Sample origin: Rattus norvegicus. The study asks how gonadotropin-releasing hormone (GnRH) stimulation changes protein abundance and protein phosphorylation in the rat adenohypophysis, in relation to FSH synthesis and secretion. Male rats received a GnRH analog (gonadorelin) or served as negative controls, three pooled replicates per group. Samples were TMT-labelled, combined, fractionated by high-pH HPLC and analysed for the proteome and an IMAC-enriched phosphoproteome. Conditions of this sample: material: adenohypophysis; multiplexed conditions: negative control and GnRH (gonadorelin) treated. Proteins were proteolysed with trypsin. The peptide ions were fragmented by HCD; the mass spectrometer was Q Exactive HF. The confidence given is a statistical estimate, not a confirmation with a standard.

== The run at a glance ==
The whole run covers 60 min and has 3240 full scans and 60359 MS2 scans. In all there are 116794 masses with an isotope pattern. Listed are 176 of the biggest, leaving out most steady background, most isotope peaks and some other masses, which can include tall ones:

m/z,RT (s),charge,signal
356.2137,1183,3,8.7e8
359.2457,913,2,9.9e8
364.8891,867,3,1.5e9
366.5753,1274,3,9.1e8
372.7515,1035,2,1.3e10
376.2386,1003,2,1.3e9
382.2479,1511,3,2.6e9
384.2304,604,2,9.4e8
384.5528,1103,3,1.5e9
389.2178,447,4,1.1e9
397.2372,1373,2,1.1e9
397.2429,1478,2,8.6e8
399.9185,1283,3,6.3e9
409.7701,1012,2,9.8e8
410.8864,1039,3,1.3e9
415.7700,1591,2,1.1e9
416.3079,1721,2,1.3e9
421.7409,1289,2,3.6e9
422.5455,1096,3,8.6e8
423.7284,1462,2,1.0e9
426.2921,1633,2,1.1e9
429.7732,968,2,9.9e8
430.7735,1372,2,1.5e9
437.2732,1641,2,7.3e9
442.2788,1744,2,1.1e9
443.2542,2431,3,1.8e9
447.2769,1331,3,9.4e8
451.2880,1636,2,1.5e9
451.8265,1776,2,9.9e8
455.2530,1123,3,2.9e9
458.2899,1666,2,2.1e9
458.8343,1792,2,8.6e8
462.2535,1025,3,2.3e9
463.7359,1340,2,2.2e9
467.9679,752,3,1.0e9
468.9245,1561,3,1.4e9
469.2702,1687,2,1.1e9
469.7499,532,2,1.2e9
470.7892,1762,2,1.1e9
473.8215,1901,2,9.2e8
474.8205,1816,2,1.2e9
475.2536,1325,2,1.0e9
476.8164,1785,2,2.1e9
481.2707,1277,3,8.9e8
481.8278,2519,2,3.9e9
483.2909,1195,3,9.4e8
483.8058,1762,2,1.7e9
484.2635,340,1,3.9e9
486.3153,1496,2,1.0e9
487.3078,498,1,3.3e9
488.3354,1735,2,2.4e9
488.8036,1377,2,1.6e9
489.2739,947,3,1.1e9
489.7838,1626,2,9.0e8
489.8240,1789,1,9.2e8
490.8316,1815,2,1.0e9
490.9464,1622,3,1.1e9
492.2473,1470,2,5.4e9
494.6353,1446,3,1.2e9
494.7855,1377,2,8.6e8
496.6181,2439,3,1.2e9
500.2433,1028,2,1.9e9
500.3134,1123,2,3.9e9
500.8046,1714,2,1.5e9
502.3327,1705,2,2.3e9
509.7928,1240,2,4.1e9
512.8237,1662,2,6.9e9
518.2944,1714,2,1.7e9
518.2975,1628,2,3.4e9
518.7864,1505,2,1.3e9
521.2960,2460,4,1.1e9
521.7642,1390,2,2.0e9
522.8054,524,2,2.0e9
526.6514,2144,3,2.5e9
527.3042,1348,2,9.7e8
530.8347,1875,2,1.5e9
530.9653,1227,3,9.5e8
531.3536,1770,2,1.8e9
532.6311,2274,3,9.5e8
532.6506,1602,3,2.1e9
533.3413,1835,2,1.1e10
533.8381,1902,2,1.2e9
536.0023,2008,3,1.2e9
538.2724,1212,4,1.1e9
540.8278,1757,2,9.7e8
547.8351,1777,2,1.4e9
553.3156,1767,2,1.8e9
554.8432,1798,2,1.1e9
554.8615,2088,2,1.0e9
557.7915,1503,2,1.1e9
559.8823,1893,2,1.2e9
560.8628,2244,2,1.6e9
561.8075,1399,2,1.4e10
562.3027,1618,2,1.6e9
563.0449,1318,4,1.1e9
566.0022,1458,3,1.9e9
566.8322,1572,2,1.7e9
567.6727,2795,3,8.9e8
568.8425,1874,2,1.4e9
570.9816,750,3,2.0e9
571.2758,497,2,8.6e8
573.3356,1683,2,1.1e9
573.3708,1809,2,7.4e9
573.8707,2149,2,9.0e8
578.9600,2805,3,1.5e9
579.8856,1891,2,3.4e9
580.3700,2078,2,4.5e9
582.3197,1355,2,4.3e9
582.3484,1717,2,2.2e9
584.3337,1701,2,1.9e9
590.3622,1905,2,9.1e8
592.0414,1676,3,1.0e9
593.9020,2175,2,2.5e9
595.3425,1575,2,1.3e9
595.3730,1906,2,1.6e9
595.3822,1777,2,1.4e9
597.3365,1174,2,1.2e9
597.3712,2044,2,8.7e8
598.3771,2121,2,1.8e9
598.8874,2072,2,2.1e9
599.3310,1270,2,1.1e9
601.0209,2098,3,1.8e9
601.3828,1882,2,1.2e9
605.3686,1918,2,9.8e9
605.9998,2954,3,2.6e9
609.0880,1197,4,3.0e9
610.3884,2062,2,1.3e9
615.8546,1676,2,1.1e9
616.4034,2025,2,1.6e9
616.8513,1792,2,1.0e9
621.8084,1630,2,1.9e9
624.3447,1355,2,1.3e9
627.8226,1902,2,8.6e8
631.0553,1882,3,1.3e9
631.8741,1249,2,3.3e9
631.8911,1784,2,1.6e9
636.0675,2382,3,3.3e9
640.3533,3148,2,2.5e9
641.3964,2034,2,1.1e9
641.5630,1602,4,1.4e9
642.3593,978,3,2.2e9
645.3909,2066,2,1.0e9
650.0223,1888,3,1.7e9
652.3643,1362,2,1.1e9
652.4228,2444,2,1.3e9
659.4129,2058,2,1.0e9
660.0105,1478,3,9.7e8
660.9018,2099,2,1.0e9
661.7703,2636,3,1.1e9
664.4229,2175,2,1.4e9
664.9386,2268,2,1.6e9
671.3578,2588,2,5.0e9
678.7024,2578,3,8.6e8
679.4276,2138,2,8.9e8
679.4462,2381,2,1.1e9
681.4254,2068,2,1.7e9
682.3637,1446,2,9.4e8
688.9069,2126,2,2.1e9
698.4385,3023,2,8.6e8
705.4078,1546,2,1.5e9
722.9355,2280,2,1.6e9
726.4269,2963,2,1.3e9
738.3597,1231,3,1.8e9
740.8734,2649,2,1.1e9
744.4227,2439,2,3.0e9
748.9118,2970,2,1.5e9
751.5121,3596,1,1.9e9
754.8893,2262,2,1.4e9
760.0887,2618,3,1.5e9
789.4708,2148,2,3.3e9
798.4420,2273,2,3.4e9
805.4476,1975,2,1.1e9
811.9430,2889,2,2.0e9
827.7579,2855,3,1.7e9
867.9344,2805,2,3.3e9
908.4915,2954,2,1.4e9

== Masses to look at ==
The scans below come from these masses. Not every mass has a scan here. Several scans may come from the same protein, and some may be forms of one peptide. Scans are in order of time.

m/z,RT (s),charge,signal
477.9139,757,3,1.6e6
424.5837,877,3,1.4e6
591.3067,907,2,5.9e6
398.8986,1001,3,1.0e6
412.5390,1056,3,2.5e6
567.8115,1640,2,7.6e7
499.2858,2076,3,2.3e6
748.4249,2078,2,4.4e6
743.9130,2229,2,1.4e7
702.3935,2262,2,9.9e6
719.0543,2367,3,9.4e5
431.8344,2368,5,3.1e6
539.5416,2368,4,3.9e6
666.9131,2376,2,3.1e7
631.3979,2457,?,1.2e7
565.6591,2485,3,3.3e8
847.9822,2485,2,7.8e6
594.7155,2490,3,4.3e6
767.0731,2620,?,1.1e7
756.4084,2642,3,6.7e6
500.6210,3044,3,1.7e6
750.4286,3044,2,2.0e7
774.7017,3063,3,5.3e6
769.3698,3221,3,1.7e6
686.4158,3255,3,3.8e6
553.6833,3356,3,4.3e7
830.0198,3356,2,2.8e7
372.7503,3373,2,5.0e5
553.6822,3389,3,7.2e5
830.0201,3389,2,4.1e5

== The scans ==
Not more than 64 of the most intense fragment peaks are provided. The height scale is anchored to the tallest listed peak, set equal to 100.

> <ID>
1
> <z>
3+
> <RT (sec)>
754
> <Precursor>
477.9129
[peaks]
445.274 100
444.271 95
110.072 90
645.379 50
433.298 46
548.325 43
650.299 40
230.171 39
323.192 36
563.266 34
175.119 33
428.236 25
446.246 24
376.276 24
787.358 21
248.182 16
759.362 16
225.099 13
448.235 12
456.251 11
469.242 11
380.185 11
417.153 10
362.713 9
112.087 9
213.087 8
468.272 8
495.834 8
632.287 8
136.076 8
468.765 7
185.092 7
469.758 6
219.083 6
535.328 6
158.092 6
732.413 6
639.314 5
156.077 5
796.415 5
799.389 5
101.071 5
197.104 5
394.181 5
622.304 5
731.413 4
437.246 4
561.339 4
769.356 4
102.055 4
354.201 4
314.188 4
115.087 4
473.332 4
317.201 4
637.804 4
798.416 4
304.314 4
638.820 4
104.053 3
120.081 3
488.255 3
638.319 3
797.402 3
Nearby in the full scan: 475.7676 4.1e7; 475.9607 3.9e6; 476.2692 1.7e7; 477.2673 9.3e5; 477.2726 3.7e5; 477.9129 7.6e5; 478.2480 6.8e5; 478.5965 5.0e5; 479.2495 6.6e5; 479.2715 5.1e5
Top hit: (tmt)-W(diox)DSHPDGK(tmt) (very likely, 90%)
From: Tubulin tyrosine ligase like 12 (Ttll12, D4A1Q9)
Matched peaks: 110.072 (imm(H)), 185.092 (int PD-CO), 197.104 (int SH-CO), 213.087 (int PD), 225.099 (int SH), 230.171 (tag ion), 314.188 (y4-H2O++), 323.192 (y4++), 376.276 (y1+), 394.181 (b4++), 433.298 (y2+), 448.235 (b1+), 548.325 (y3+), 563.266 (b2+), 622.304 (a3+), 632.287 (b3-H2O+), 645.379 (y4+), 650.299 (b3+), 759.362 (a4+), 787.358 (b4+)

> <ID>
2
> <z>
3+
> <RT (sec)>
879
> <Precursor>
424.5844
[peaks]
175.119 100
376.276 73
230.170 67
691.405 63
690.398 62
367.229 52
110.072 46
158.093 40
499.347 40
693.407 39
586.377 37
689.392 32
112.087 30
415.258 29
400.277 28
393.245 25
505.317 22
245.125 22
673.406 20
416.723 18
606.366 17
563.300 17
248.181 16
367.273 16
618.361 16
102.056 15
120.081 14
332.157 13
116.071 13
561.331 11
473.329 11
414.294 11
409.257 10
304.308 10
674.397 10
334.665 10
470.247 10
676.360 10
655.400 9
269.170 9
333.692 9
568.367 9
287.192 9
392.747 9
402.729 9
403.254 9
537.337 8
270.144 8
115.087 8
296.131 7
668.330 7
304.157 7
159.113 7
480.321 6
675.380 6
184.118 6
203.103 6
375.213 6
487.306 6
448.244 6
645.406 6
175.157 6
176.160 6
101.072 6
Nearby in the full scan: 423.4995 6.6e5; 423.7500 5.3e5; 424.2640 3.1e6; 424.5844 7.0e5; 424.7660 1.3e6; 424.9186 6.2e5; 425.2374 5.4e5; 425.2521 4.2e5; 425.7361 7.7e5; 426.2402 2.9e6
Top hit: (tmt)-HIGETEK(tmt) (near certain, 98%)
From: Transmembrane p24 trafficking protein 4 (Tmed4, G3V6N2)
Matched peaks: 102.056 (imm(E)), 110.072 (imm(H)), 184.118 (b1++), 230.170 (tag ion), 269.170 (b3++), 333.692 (b4++), 367.229 (b1+), 375.213 (b5-H2O++), 376.276 (y1+), 487.306 (y2-H2O+), 505.317 (y2+), 537.337 (b3+), 606.366 (y3+)

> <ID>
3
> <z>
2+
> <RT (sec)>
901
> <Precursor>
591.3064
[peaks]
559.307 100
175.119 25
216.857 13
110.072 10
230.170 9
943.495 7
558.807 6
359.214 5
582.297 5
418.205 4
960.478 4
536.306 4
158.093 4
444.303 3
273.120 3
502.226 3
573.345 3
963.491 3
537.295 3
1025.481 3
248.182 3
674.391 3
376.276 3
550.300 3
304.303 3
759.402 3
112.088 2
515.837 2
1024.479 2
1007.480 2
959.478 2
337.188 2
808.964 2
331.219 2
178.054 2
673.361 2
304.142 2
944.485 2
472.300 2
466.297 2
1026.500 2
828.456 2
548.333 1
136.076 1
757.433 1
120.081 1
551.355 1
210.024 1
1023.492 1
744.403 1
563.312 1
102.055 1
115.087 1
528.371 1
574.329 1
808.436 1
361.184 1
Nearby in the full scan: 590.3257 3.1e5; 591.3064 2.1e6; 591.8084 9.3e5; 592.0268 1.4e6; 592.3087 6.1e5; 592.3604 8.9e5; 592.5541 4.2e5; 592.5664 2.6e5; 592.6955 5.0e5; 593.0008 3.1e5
Top hit: (tmt)-EITTM(ox)ADR (near certain, 99%)
From: Transcription initiation factor IIB (Gtf2b, P62916)
Matched peaks: 102.055 (imm(E)), 112.088 (imm(R-NH3)), 158.093 (y1-NH3+), 175.119 (y1+), 230.170 (tag ion), 273.120 (y2-NH3+), 331.219 (a1+), 359.214 (b1+), 361.184 (y3+), 444.303 (a2+), 472.300 (b2+), 559.307 (parent-CH4SO++), 573.345 (b3+), 582.297 (parent-H2O++), 674.391 (b4+), 757.433 (b5-CH4SO+), 759.402 (y7-CH4SO+), 943.495 (b7-CH4SO+)

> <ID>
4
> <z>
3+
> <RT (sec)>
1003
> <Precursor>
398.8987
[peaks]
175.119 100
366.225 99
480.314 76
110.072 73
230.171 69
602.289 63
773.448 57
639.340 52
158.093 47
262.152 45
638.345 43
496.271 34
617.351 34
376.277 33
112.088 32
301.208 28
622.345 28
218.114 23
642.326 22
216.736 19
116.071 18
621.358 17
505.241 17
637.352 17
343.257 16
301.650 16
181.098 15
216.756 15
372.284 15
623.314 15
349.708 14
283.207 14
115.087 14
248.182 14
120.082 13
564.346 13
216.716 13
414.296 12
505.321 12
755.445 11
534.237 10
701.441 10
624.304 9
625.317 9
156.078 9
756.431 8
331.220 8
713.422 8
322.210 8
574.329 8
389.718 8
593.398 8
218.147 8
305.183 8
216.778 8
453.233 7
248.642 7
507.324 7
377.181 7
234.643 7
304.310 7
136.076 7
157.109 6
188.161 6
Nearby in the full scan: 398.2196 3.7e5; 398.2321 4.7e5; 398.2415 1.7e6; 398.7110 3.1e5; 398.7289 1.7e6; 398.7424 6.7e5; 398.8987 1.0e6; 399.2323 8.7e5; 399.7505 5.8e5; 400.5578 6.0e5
Top hit: (tmt)-HLIPQDSR (near certain, 98%)
From: BCL6 co-repressor (Bcor, A0ABK0LBN1)
Matched peaks: 110.072 (imm(H)), 112.088 (imm(R-NH3)), 157.109 (y1-H2O+), 158.093 (y1-NH3+), 175.119 (y1+), 230.171 (tag ion), 262.152 (y2+), 301.650 (y5++), 377.181 (y3+), 480.314 (b2+), 505.241 (y4+), 593.398 (b3+), 602.289 (y5+)

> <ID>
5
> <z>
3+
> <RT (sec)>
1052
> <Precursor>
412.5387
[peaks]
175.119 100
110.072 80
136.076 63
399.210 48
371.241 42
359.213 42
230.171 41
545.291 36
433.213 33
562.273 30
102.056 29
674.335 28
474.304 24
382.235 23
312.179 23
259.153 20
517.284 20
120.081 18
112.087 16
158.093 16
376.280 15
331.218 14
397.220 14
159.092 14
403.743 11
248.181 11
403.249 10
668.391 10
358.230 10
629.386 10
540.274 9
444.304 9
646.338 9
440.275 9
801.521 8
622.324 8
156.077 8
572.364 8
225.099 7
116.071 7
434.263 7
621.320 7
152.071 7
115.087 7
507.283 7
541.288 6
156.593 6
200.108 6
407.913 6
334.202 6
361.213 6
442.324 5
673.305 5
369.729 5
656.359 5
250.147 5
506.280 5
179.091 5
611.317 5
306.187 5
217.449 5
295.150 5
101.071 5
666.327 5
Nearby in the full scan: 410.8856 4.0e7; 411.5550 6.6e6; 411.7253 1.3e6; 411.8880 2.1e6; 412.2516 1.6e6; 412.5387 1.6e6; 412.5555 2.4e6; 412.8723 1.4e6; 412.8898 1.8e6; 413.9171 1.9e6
Top hit: (tmt)-EWEYSHR (near certain, 99%)
From: Splicing factor Cactin (Cactin, B2GUU0)
Matched peaks: 102.056 (imm(E)), 110.072 (imm(H)), 112.087 (imm(R-NH3)), 136.076 (imm(Y)), 156.593 (y2++), 158.093 (y1-NH3+), 159.092 (imm(W)), 175.119 (y1+), 200.108 (y3++), 225.099 (int SH), 230.171 (tag ion), 295.150 (y2-NH3+), 312.179 (y2+), 331.218 (a1+), 359.213 (b1+), 399.210 (y3+), 545.291 (b2+), 562.273 (y4+), 646.338 (a3+), 673.305 (y5-H2O+), 674.335 (b3+)

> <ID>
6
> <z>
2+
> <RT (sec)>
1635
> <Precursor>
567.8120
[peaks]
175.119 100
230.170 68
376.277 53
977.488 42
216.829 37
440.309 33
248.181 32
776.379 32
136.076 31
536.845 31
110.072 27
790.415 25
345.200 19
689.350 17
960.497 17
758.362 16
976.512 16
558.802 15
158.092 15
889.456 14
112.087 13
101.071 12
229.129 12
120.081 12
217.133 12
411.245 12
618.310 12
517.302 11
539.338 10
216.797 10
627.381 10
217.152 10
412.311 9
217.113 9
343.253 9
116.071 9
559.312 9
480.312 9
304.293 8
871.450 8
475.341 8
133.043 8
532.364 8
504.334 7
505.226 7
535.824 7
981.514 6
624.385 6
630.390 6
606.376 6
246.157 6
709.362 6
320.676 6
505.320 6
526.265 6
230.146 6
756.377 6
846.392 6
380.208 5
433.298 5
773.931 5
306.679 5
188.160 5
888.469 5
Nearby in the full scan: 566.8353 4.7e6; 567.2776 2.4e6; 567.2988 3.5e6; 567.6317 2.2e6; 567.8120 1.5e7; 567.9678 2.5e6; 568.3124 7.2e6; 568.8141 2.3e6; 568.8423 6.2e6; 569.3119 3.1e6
Top hit: (tmt)-DC(cam)LASIAR (near certain, 99%)
From: Tubulin tyrosine ligase like 12 (Ttll12, D4A1Q9)
Matched peaks: 112.087 (imm(R-NH3)), 133.043 (imm(C(cam))), 158.092 (y1-NH3+), 175.119 (y1+), 229.129 (y2-NH3+), 230.170 (tag ion), 246.157 (y2+), 345.200 (b1+), 505.226 (b2+), 517.302 (y5+), 558.802 (parent-H2O++), 618.310 (b3+), 630.390 (y6+), 689.350 (b4+), 758.362 (b5-H2O+), 776.379 (b5+), 790.415 (y7+), 871.450 (b6-H2O+), 889.456 (b6+), 960.497 (b7+)

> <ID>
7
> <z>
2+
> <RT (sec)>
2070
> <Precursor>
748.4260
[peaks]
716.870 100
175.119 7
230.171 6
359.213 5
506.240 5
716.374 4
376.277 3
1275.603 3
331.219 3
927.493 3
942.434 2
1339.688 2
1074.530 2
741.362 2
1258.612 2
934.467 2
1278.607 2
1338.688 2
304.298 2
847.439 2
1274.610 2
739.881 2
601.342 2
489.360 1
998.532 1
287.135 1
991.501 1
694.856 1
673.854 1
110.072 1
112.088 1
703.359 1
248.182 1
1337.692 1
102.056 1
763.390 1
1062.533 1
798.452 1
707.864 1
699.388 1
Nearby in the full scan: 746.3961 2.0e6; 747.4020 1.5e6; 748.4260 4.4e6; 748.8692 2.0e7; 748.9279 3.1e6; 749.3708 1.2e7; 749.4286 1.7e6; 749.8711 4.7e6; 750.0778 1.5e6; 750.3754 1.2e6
Top hit: (tmt)-ELEYNEIK(tmt) (very likely, 90%)
From: DDB1- and CUL4-associated factor 11 (Dcaf11, Q5M9G8)
Matched peaks: 102.056 (imm(E)), 230.171 (tag ion), 331.219 (a1+), 359.213 (b1+), 376.277 (y1+), 489.360 (y2+), 601.342 (b3+)
Likely interfering peptide: (tmt)-EGM(ox)SIVEAMER (2+), giving 175.119 (y1+), 506.240 (y4+), 763.390 (b5+), 847.439 (y7+), 934.467 (y8+), 991.501 (b7+), 1062.533 (b8+)

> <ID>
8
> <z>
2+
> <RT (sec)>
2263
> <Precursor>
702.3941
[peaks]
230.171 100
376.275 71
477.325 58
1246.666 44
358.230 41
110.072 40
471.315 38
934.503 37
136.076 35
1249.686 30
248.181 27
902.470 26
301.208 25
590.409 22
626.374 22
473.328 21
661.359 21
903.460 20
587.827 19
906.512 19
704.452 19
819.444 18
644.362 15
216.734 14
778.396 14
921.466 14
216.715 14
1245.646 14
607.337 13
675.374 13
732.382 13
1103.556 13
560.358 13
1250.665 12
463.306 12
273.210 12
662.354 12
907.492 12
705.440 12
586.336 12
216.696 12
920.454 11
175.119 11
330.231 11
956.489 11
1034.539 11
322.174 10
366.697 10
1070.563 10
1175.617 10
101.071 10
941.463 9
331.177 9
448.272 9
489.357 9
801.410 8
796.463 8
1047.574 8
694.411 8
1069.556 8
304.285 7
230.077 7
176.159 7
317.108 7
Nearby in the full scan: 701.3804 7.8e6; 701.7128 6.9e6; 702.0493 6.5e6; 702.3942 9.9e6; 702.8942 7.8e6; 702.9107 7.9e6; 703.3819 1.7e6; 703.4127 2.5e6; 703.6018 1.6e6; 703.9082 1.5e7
Top hit: (tmt)-AFC(cam)GIYSK(tmt) (near certain, 99%)
From: DDB1- and CUL4-associated factor 11 (Dcaf11, Q5M9G8)
Matched peaks: 136.076 (imm(Y)), 230.171 (tag ion), 273.210 (a1+), 301.208 (b1+), 376.275 (y1+), 448.272 (b2+), 463.306 (y2+), 626.374 (y3+), 778.396 (b5+), 796.463 (y5+), 941.463 (b6+), 956.489 (y6+), 1103.556 (y7+)

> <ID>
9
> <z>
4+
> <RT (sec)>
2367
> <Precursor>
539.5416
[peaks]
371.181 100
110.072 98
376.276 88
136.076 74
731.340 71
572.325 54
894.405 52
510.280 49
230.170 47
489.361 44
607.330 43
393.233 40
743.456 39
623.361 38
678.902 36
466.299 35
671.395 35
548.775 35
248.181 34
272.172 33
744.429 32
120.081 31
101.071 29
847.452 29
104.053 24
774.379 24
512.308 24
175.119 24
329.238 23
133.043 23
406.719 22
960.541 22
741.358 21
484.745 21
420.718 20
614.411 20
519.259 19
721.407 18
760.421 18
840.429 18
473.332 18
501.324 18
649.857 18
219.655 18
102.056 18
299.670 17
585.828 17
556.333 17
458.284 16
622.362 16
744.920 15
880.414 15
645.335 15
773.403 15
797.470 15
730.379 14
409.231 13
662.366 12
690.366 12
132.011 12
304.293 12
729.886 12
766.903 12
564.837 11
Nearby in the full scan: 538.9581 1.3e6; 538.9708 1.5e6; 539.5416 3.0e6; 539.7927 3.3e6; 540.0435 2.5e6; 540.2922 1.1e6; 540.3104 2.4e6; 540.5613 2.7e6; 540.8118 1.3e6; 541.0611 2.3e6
Top hit: (tmt)-VHC(cam)DVQQVLSHLTHPR (near certain, 99%)
From: Tubulin tyrosine ligase like 12 (Ttll12, D4A1Q9)
Matched peaks: 101.071 (imm(Q)), 110.072 (imm(H)), 133.043 (imm(C(cam))), 175.119 (y1+), 230.170 (tag ion), 272.172 (y2+), 329.238 (b1+), 371.181 (b4++), 409.231 (y3+), 420.718 (b5++), 466.299 (b2+), 484.745 (b6++), 510.280 (y4+), 548.775 (b7++), 585.828 (y10-NH3++), 623.361 (y5+), 649.857 (y11-NH3++), 741.358 (b4+), 760.421 (y6+), 766.903 (b11++), 840.429 (b5+), 847.452 (y7+), 960.541 (y8+)

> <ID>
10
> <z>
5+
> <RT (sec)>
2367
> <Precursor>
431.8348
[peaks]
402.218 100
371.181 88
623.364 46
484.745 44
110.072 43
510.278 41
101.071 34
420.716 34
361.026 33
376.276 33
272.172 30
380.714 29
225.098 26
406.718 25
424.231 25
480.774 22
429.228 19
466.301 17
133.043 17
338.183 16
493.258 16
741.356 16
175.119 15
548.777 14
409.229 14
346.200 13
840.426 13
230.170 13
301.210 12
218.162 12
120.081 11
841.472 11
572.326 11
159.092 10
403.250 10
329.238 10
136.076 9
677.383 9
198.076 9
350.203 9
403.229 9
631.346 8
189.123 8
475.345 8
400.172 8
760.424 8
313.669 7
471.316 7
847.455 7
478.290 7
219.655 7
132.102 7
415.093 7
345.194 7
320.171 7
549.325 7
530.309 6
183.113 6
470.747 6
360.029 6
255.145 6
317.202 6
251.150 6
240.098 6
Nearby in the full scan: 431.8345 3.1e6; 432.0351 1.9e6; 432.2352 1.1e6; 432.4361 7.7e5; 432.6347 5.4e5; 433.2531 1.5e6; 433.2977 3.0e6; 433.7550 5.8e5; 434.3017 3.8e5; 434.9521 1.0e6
Same neutral mass as scan 9, in a different charge state and at about the same time. The peaks in common include scan 9's b7++, y1+, y2+, y3+, y4+, y5+, y6+ and y7+.
Top hit: (tmt)-VHC(cam)DVQQVLSHLTHPR (near certain, 99%)
From: Tubulin tyrosine ligase like 12 (Ttll12, D4A1Q9)
Matched peaks: 101.071 (imm(Q)), 110.072 (imm(H)), 133.043 (imm(C(cam))), 175.119 (y1+), 225.098 (int SH), 230.170 (tag ion), 251.150 (int HL), 255.145 (y2-NH3+), 272.172 (y2+), 313.669 (b3++), 320.171 (int LSH-H2O), 329.238 (b1+), 338.183 (int LSH), 371.181 (b4++), 380.714 (y6++), 409.229 (y3+), 420.716 (b5++), 424.231 (y7++), 466.301 (b2+), 480.774 (y8++), 484.745 (b6++), 493.258 (y4-NH3+), 510.278 (y4+), 530.309 (y9++), 548.777 (b7++), 623.364 (y5+), 741.356 (b4+), 760.424 (y6+), 840.426 (b5+), 847.455 (y7+)

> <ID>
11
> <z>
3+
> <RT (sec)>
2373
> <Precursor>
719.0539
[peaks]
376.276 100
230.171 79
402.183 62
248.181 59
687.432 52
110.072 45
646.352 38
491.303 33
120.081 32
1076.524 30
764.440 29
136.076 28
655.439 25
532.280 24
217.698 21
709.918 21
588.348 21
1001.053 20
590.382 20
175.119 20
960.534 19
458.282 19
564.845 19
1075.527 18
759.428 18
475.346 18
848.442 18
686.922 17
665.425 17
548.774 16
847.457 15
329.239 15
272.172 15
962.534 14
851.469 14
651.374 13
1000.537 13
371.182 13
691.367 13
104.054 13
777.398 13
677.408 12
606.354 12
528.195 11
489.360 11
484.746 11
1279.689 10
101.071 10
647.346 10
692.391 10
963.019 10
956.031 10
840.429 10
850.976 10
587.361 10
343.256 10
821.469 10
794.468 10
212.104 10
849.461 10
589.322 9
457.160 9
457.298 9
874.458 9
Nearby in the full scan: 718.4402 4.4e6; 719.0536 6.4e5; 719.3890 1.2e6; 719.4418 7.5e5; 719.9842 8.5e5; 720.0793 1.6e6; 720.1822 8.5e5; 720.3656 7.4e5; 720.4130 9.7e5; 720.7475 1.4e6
The same neutral mass as scan 10, in a different charge state and at about the same time. Shared peaks include scan 10's b1+, b4++, b5+, b6++, b7++, y1+, y2+ and y7+.
Top hit: (tmt)-VHC(cam)DVQQVLSHLTHPR (very likely, 90%)
From: Tubulin tyrosine ligase like 12 (Ttll12, D4A1Q9)
Matched peaks: 101.071 (imm(Q)), 110.072 (imm(H)), 175.119 (y1+), 230.171 (tag ion), 272.172 (y2+), 329.239 (b1+), 371.182 (b4++), 484.746 (b6++), 548.774 (b7++), 840.429 (b5+), 847.457 (y7+), 960.534 (y8+)

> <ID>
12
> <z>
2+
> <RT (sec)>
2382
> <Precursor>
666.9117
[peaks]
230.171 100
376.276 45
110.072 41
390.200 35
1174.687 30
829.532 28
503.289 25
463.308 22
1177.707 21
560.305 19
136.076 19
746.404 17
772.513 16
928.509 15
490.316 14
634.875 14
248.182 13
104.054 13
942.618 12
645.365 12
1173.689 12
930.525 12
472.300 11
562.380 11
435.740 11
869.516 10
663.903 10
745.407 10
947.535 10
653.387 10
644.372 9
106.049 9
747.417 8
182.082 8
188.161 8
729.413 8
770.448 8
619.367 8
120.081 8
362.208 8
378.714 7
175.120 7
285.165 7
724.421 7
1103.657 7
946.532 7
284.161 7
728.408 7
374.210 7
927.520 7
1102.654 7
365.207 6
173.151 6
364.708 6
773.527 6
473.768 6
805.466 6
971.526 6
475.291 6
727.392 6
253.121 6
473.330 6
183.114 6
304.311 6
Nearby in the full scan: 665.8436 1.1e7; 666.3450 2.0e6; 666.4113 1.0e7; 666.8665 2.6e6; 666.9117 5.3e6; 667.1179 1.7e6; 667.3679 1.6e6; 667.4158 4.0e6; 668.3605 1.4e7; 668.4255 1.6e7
Top hit: (tmt)-C(cam)LGPLVSK(tmt) isolated at M+1 (likely, 80%); alternatively another sequence or form (long shot, 20%)
Matched peaks: 230.171 (tag ion), 362.208 (a1+), 376.276 (y1+), 390.200 (b1+), 463.308 (y2+), 475.291 (a2+), 503.289 (b2+), 560.305 (b3+), 562.380 (y3+), 770.448 (b5+), 772.513 (y5+), 829.532 (y6+), 869.516 (b6+), 942.618 (y7+)

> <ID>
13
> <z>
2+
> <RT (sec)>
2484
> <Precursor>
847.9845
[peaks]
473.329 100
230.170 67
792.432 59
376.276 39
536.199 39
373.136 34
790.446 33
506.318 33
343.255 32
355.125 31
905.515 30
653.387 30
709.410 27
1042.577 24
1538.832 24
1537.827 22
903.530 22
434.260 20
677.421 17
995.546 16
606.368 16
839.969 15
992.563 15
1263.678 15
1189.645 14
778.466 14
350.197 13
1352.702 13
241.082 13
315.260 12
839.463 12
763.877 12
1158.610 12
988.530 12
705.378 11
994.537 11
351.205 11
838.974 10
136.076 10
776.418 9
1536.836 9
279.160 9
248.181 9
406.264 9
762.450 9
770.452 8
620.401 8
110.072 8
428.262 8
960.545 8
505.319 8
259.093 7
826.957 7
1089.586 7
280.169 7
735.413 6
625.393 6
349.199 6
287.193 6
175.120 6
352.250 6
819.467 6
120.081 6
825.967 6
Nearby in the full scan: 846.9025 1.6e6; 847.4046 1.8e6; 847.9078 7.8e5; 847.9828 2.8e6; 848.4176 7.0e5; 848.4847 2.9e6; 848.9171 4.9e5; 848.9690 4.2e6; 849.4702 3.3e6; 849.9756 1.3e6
Against scan 2, this peptide measures about 423.22 Da heavier. The peaks in common include that scan's y1+, y2+ and y3+. Shifted by that mass: that scan's b1+ to 790.446 (b4+ here), b3+ to 960.545 (b6+ here).
Top hit: (tmt)-LYFHIGETEK(tmt) (near certain, 99%)
From: Transmembrane p24 trafficking protein 4 (Tmed4, G3V6N2)
Matched peaks: 110.072 (imm(H)), 120.081 (imm(F)), 136.076 (imm(Y)), 230.170 (tag ion), 315.260 (a1+), 343.255 (b1+), 376.276 (y1+), 505.319 (y2+), 506.318 (b2+), 606.368 (y3+), 625.393 (a3+), 653.387 (b3+), 735.413 (y4+), 762.450 (a4+), 790.446 (b4+), 792.432 (y5+), 838.974 (parent-H2O++), 839.463 (parent-NH3++), 839.969 (parent-NH3++ isotope), 903.530 (b5+), 905.515 (y6+), 960.545 (b6+), 1042.577 (y7+), 1089.586 (b7+), 1189.645 (y8+), 1352.702 (y9+)

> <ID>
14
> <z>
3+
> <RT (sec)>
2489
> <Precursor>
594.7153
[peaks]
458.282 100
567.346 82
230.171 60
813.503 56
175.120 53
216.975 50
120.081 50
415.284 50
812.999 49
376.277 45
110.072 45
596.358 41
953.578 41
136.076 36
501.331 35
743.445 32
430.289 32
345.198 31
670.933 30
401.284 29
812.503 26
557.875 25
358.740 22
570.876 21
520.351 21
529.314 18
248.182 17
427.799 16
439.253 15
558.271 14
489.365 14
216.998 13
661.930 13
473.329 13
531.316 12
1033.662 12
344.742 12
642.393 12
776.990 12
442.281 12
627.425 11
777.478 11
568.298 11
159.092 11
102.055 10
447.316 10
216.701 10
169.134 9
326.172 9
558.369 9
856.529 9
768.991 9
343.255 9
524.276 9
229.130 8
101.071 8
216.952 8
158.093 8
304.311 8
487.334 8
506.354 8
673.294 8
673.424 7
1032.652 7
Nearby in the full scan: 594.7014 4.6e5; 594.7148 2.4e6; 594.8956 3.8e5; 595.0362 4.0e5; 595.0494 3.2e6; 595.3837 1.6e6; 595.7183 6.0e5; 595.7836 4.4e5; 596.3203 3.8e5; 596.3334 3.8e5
Top hit: (tmt)-EK(tmt)LPLTISPVAR (near certain, 99%)
From: Tubulin tyrosine ligase like 12 (Ttll12, D4A1Q9)
Matched peaks: 102.055 (imm(E)), 158.093 (y1-NH3+), 175.120 (y1+), 229.130 (y2-NH3+), 230.171 (tag ion), 358.740 (b2++), 415.284 (b3++), 442.281 (y4+), 520.351 (b5++), 529.314 (y5+), 570.876 (b6++), 627.425 (b7++), 642.393 (y6+), 661.930 (b8-H2O++), 670.933 (b8++), 743.445 (y7+), 768.991 (b10++), 856.529 (y8+), 953.578 (y9+)

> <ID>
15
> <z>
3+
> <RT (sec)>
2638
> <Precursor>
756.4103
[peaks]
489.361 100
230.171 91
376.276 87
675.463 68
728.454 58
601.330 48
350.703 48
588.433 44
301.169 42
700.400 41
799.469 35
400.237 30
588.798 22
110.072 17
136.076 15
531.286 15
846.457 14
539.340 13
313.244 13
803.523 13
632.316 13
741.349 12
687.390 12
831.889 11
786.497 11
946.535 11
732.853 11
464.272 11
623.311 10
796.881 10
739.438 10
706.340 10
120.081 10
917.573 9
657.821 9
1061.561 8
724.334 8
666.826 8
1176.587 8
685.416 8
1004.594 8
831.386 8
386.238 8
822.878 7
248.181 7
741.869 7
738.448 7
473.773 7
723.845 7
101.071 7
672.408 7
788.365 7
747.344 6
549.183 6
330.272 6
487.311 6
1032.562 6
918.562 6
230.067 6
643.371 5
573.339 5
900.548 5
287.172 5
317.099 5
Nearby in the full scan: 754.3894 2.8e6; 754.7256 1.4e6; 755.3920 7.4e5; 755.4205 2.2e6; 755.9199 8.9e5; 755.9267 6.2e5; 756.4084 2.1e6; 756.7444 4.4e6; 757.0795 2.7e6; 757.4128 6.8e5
Top hit: (tmt)-SFHVVFDDSSNQSVLK(tmt) (near certain, 99%)
From: Carbonic anhydrase 1 (Ca1, B0BNN3)
Matched peaks: 101.071 (imm(Q)), 110.072 (imm(H)), 120.081 (imm(F)), 230.171 (tag ion), 301.169 (b3++), 350.703 (b4++), 376.276 (y1+), 400.237 (b5++), 464.272 (b2+), 473.773 (b6++), 489.361 (y2+), 531.286 (b7++), 573.339 (a3+), 588.433 (y3+), 588.798 (b8++), 601.330 (b3+), 623.311 (b9-H2O++), 632.316 (b9++), 666.826 (b10-H2O++), 672.408 (a4+), 675.463 (y4+), 700.400 (b4+), 723.845 (b11-H2O++), 724.334 (b11-NH3++), 732.853 (b11++), 786.497 (y5-NH3+), 788.365 (b12-NH3++), 796.881 (b12++), 799.469 (b5+), 803.523 (y5+), 831.386 (b13-H2O++), 831.889 (b13-NH3++), 946.535 (b6+), 1004.594 (y7+), 1061.561 (b7+), 1176.587 (b8+)

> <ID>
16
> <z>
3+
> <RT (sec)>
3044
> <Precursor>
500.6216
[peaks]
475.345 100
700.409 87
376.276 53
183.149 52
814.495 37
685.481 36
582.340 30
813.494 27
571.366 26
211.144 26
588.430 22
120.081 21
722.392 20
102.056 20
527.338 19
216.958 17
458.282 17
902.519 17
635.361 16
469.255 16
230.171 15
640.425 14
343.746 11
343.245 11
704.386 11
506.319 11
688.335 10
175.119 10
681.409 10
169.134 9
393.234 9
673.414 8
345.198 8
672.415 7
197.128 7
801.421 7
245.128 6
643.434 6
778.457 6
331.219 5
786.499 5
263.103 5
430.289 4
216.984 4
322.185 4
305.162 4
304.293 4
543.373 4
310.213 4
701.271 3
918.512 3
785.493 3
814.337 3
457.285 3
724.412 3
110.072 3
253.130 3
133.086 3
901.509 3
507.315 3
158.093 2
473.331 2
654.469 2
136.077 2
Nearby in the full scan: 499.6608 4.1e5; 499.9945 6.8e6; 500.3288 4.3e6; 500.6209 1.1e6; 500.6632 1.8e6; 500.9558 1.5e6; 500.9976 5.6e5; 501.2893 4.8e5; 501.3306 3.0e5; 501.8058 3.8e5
Top hit: (tmt)-YIESPVLFFR (near certain, 99%)
From: Tubulin tyrosine ligase like 12 (Ttll12, D4A1Q9)
Matched peaks: 102.056 (imm(E)), 120.081 (imm(F)), 136.077 (imm(Y)), 158.093 (y1-NH3+), 175.119 (y1+), 230.171 (tag ion), 305.162 (y2-NH3+), 322.185 (y2+), 393.234 (b1+), 469.255 (y3+), 506.319 (b2+), 582.340 (y4+), 635.361 (b3+), 681.409 (y5+), 704.386 (b4-H2O+), 722.392 (b4+), 778.457 (y6+), 918.512 (b6+)

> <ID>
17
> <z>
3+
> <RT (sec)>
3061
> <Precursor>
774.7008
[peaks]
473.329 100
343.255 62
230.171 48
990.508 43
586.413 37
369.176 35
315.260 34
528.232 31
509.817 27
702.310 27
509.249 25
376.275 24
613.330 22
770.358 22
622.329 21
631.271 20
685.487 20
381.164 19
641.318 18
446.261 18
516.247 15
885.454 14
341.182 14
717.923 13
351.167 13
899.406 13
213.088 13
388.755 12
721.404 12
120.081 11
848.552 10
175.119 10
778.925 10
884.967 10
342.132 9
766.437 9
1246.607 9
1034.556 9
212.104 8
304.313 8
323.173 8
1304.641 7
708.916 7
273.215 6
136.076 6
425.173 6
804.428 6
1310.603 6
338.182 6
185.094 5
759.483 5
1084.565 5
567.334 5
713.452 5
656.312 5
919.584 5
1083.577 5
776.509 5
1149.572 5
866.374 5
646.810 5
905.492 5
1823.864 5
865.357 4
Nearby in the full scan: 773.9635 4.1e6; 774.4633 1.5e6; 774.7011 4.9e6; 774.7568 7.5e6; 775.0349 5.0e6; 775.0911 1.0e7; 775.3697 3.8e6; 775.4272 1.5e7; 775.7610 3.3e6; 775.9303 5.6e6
Top hit: (tmt)-C(triox)FIEEIPDETM(ox)VIGNYR (likely, 80%); alternatively (tmt)-C(triox)FIEEIP(ox)DETMVIGNYR (long shot, 10%)
From: Transmembrane p24 trafficking protein 4 (Tmed4, G3V6N2)
Matched peaks, taking the likeliest candidate: 120.081 (imm(F)), 136.076 (imm(Y)), 175.119 (y1+), 230.171 (tag ion), 338.182 (y2+), 342.132 (int PDE), 381.164 (b1+), 509.249 (y4+), 528.232 (b2+), 613.330 (a3+), 622.329 (y5+), 641.318 (b3+), 646.810 (y11-H2O++), 721.404 (y6+), 770.358 (b4+), 899.406 (b5+), 1246.607 (y11-CH4SO+), 1310.603 (y11+)

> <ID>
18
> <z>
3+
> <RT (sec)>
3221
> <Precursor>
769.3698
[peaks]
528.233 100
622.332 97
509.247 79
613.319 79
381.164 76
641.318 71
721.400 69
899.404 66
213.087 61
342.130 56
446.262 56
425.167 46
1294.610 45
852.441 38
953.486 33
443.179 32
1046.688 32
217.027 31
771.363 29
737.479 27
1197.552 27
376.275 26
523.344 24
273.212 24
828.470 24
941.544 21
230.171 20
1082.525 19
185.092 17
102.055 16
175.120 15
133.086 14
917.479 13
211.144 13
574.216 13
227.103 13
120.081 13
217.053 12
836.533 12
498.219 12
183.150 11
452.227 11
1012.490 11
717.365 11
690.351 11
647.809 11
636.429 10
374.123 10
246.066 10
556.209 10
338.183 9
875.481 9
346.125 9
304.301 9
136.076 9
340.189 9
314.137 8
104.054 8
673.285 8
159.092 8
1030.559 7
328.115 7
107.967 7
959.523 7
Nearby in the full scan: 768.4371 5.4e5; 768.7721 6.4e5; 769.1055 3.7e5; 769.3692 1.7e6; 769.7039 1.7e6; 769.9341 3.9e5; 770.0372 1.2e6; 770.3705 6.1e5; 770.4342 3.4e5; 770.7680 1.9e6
Top hit: (tmt)-C(triox)FIEEIPDETMVIGNYR (very likely, 90%)
From: Transmembrane p24 trafficking protein 4 (Tmed4, G3V6N2)
Matched peaks: 102.055 (imm(E)), 104.054 (imm(M)), 120.081 (imm(F)), 136.076 (imm(Y)), 175.120 (y1+), 183.150 (int IP-CO), 185.092 (int PD-CO), 211.144 (int IP), 213.087 (int PD), 230.171 (tag ion), 328.115 (int DET-H2O), 338.183 (y2+), 340.189 (int EIP), 342.130 (int PDE), 346.125 (int DET), 381.164 (b1+), 443.179 (int PDET), 452.227 (y3+), 509.247 (y4+), 528.233 (b2+), 574.216 (int PDETM), 613.319 (a3+), 622.332 (y5+), 641.318 (b3+), 647.809 (y11++), 673.285 (int PDETMV), 721.400 (y6+), 852.441 (y7+), 899.404 (b5+), 953.486 (y8+), 1012.490 (b6+), 1082.525 (y9+), 1197.552 (y10+), 1294.610 (y11+)

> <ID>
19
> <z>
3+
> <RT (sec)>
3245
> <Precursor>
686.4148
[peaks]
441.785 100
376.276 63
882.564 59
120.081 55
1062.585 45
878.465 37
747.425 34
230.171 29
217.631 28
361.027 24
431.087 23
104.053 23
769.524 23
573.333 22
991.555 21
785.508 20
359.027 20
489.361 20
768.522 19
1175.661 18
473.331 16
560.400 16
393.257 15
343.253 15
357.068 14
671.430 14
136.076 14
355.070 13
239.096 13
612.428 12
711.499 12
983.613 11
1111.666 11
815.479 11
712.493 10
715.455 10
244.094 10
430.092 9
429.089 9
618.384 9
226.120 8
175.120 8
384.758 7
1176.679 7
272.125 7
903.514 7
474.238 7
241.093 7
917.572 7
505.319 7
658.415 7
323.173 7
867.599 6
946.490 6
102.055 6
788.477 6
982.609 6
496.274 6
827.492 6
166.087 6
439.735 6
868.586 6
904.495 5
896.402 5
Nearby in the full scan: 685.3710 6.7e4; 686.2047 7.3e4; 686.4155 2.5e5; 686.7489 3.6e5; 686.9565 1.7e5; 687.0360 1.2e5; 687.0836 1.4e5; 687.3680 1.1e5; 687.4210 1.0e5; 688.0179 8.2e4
Top hit: (tmt)-FLQEMLAIPPQAIK(tmt) (near certain, 98%)
From: Tudor domain-containing protein 7 (Tdrd7, Q9R1R4)
Matched peaks: 102.055 (imm(E)), 104.053 (imm(M)), 120.081 (imm(F)), 226.120 (int PQ), 230.171 (tag ion), 323.173 (int PPQ), 376.276 (y1+), 393.257 (y5++), 441.785 (y6++), 489.361 (y2+), 560.400 (y3+), 618.384 (b3+), 671.430 (y4-NH3+), 747.425 (b4+), 785.508 (y5+), 878.465 (b5+), 882.564 (y6+), 991.555 (b6+), 1062.585 (b7+), 1175.661 (b8+)

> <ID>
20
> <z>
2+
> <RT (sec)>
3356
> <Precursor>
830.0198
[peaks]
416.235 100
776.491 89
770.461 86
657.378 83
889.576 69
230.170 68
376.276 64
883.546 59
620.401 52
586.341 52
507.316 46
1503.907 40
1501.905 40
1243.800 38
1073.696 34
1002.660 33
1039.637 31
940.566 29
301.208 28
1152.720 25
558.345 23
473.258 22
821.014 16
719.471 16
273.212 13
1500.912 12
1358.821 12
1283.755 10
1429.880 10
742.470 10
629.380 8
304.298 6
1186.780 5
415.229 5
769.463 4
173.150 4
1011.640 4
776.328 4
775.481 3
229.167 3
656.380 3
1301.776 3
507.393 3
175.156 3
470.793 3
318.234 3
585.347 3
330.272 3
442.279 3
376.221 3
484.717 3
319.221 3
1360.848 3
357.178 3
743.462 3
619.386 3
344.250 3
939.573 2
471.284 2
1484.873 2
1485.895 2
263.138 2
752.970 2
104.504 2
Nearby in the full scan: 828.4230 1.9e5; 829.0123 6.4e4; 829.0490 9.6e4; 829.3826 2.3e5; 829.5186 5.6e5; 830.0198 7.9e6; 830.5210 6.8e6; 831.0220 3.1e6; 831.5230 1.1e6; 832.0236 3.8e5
Top hit: (tmt)-ADGLAIIGVLMK(tmt) (near certain, 99%)
From: Carbonic anhydrase 1 (Ca1, B0BNN3)
Matched peaks: 230.170 (tag ion), 273.212 (a1+), 301.208 (b1+), 357.178 (int DGLA), 376.276 (y1+), 416.235 (b2+), 473.258 (b3+), 507.316 (y2+), 558.345 (a4+), 586.341 (b4+), 620.401 (y3+), 629.380 (a5+), 657.378 (b5+), 719.471 (y4+), 742.470 (a6+), 770.461 (b6+), 776.491 (y5+), 821.014 (parent-H2O++), 883.546 (b7+), 889.576 (y6+), 940.566 (b8+), 1002.660 (y7+), 1011.640 (a9+), 1039.637 (b9+), 1073.696 (y8+), 1152.720 (b10+), 1186.780 (y9+), 1243.800 (y10+), 1283.755 (b11+), 1358.821 (y11+)

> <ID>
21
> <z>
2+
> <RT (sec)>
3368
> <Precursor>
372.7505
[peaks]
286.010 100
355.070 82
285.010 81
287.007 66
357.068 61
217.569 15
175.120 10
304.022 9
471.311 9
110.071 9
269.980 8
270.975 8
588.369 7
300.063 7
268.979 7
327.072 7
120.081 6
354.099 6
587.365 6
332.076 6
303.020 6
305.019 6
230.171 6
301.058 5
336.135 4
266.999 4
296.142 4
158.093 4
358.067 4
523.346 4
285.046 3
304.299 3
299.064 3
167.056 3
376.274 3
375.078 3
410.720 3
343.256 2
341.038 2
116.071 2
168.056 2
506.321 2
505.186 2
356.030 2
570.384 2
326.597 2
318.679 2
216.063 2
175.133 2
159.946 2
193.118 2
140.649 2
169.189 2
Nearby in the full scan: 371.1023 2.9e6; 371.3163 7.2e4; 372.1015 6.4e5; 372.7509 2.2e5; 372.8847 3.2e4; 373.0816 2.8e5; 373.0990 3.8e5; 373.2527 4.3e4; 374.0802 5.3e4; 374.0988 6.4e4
Top hit: no confident match

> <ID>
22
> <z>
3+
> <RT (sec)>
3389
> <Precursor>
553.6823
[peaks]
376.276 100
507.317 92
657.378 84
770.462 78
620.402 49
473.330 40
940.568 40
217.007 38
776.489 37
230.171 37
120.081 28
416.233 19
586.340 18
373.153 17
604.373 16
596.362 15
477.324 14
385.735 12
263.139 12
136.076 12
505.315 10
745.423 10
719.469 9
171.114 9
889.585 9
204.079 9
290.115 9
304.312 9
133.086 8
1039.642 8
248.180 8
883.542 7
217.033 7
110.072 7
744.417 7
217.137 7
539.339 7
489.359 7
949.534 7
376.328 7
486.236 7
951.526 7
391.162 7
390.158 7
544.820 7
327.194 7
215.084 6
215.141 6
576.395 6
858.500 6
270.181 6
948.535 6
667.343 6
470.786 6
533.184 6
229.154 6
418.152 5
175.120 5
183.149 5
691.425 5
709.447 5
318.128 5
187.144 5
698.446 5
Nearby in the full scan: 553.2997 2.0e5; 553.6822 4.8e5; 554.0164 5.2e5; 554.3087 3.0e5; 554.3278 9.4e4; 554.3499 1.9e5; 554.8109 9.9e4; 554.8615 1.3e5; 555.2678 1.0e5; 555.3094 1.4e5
The same neutral mass as scan 20, in a different charge state. Recurring here: that scan's b7+, b8+, b9+, y1+, y2+, y3+, y4+ and y5+.
Top hit: (tmt)-ADGLAIIGVLMK(tmt) (near certain, 99%)
From: Carbonic anhydrase 1 (Ca1, B0BNN3)
Matched peaks: 171.114 (int GL), 230.171 (tag ion), 270.181 (int IGV), 376.276 (y1+), 416.233 (b2+), 507.317 (y2+), 586.340 (b4+), 620.402 (y3+), 657.378 (b5+), 719.469 (y4+), 770.462 (b6+), 776.489 (y5+), 883.542 (b7+), 940.568 (b8+), 1039.642 (b9+)

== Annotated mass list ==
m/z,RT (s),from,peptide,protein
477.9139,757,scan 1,(tmt)-W(diox)DSHPDGK(tmt),Ttll12
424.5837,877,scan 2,(tmt)-HIGETEK(tmt),Tmed4
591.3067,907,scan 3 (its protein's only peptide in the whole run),(tmt)-EITTM(ox)ADR,Gtf2b (rests on one peptide)
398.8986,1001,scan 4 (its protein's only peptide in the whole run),(tmt)-HLIPQDSR,Bcor (rests on one peptide)
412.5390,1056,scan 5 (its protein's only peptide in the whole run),(tmt)-EWEYSHR,Cactin (rests on one peptide)
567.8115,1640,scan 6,(tmt)-DC(cam)LASIAR,Ttll12
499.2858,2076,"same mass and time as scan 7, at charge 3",(tmt)-ELEYNEIK(tmt),Dcaf11
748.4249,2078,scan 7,(tmt)-ELEYNEIK(tmt),Dcaf11
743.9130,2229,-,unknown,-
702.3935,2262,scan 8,(tmt)-AFC(cam)GIYSK(tmt),Dcaf11
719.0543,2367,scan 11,(tmt)-VHC(cam)DVQQVLSHLTHPR,Ttll12
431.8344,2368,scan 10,(tmt)-VHC(cam)DVQQVLSHLTHPR,Ttll12
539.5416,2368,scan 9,(tmt)-VHC(cam)DVQQVLSHLTHPR,Ttll12
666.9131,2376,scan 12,(tmt)-C(cam)LGPLVSK(tmt) isolated at M+1 (uncertain),-
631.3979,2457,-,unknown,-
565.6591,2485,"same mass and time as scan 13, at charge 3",(tmt)-LYFHIGETEK(tmt),Tmed4
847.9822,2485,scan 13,(tmt)-LYFHIGETEK(tmt),Tmed4
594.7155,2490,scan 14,(tmt)-EK(tmt)LPLTISPVAR,Ttll12
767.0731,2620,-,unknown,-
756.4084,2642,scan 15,(tmt)-SFHVVFDDSSNQSVLK(tmt),Ca1
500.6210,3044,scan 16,(tmt)-YIESPVLFFR,Ttll12
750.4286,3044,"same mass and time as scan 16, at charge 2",(tmt)-YIESPVLFFR,Ttll12
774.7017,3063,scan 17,(tmt)-C(triox)FIEEIPDETM(ox)VIGNYR (site uncertain),Tmed4
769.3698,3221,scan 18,(tmt)-C(triox)FIEEIPDETMVIGNYR,Tmed4
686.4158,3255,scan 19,(tmt)-FLQEMLAIPPQAIK(tmt),Tdrd7
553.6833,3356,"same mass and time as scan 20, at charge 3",(tmt)-ADGLAIIGVLMK(tmt),Ca1
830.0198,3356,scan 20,(tmt)-ADGLAIIGVLMK(tmt),Ca1
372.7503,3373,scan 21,unknown,-
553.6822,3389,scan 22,(tmt)-ADGLAIIGVLMK(tmt),Ca1
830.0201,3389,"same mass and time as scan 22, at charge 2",(tmt)-ADGLAIIGVLMK(tmt),Ca1

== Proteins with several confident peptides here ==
- Scans 1, 6, 9, 10, 11, 14 and 16: 5 peptides of Tubulin tyrosine ligase like 12 (Ttll12, D4A1Q9). These scans cover residues 332-343, 351-366, 413-420, 496-505 and 633-640 of its 688 residues.
- Scans 2, 13, 17 and 18: 3 peptides of Transmembrane p24 trafficking protein 4 (Tmed4, G3V6N2). These scans cover residues 30-39 and 41-57 of its 223 residues.
- Scans 7 and 8: 2 peptides of DDB1- and CUL4-associated factor 11 (Dcaf11, Q5M9G8). These scans cover residues 103-110 and 175-182 of its 549 residues.
- Scans 15, 20 and 22: 2 peptides of Carbonic anhydrase 1 (Ca1, B0BNN3). These scans cover residues 66-81 and 139-150 of its 261 residues.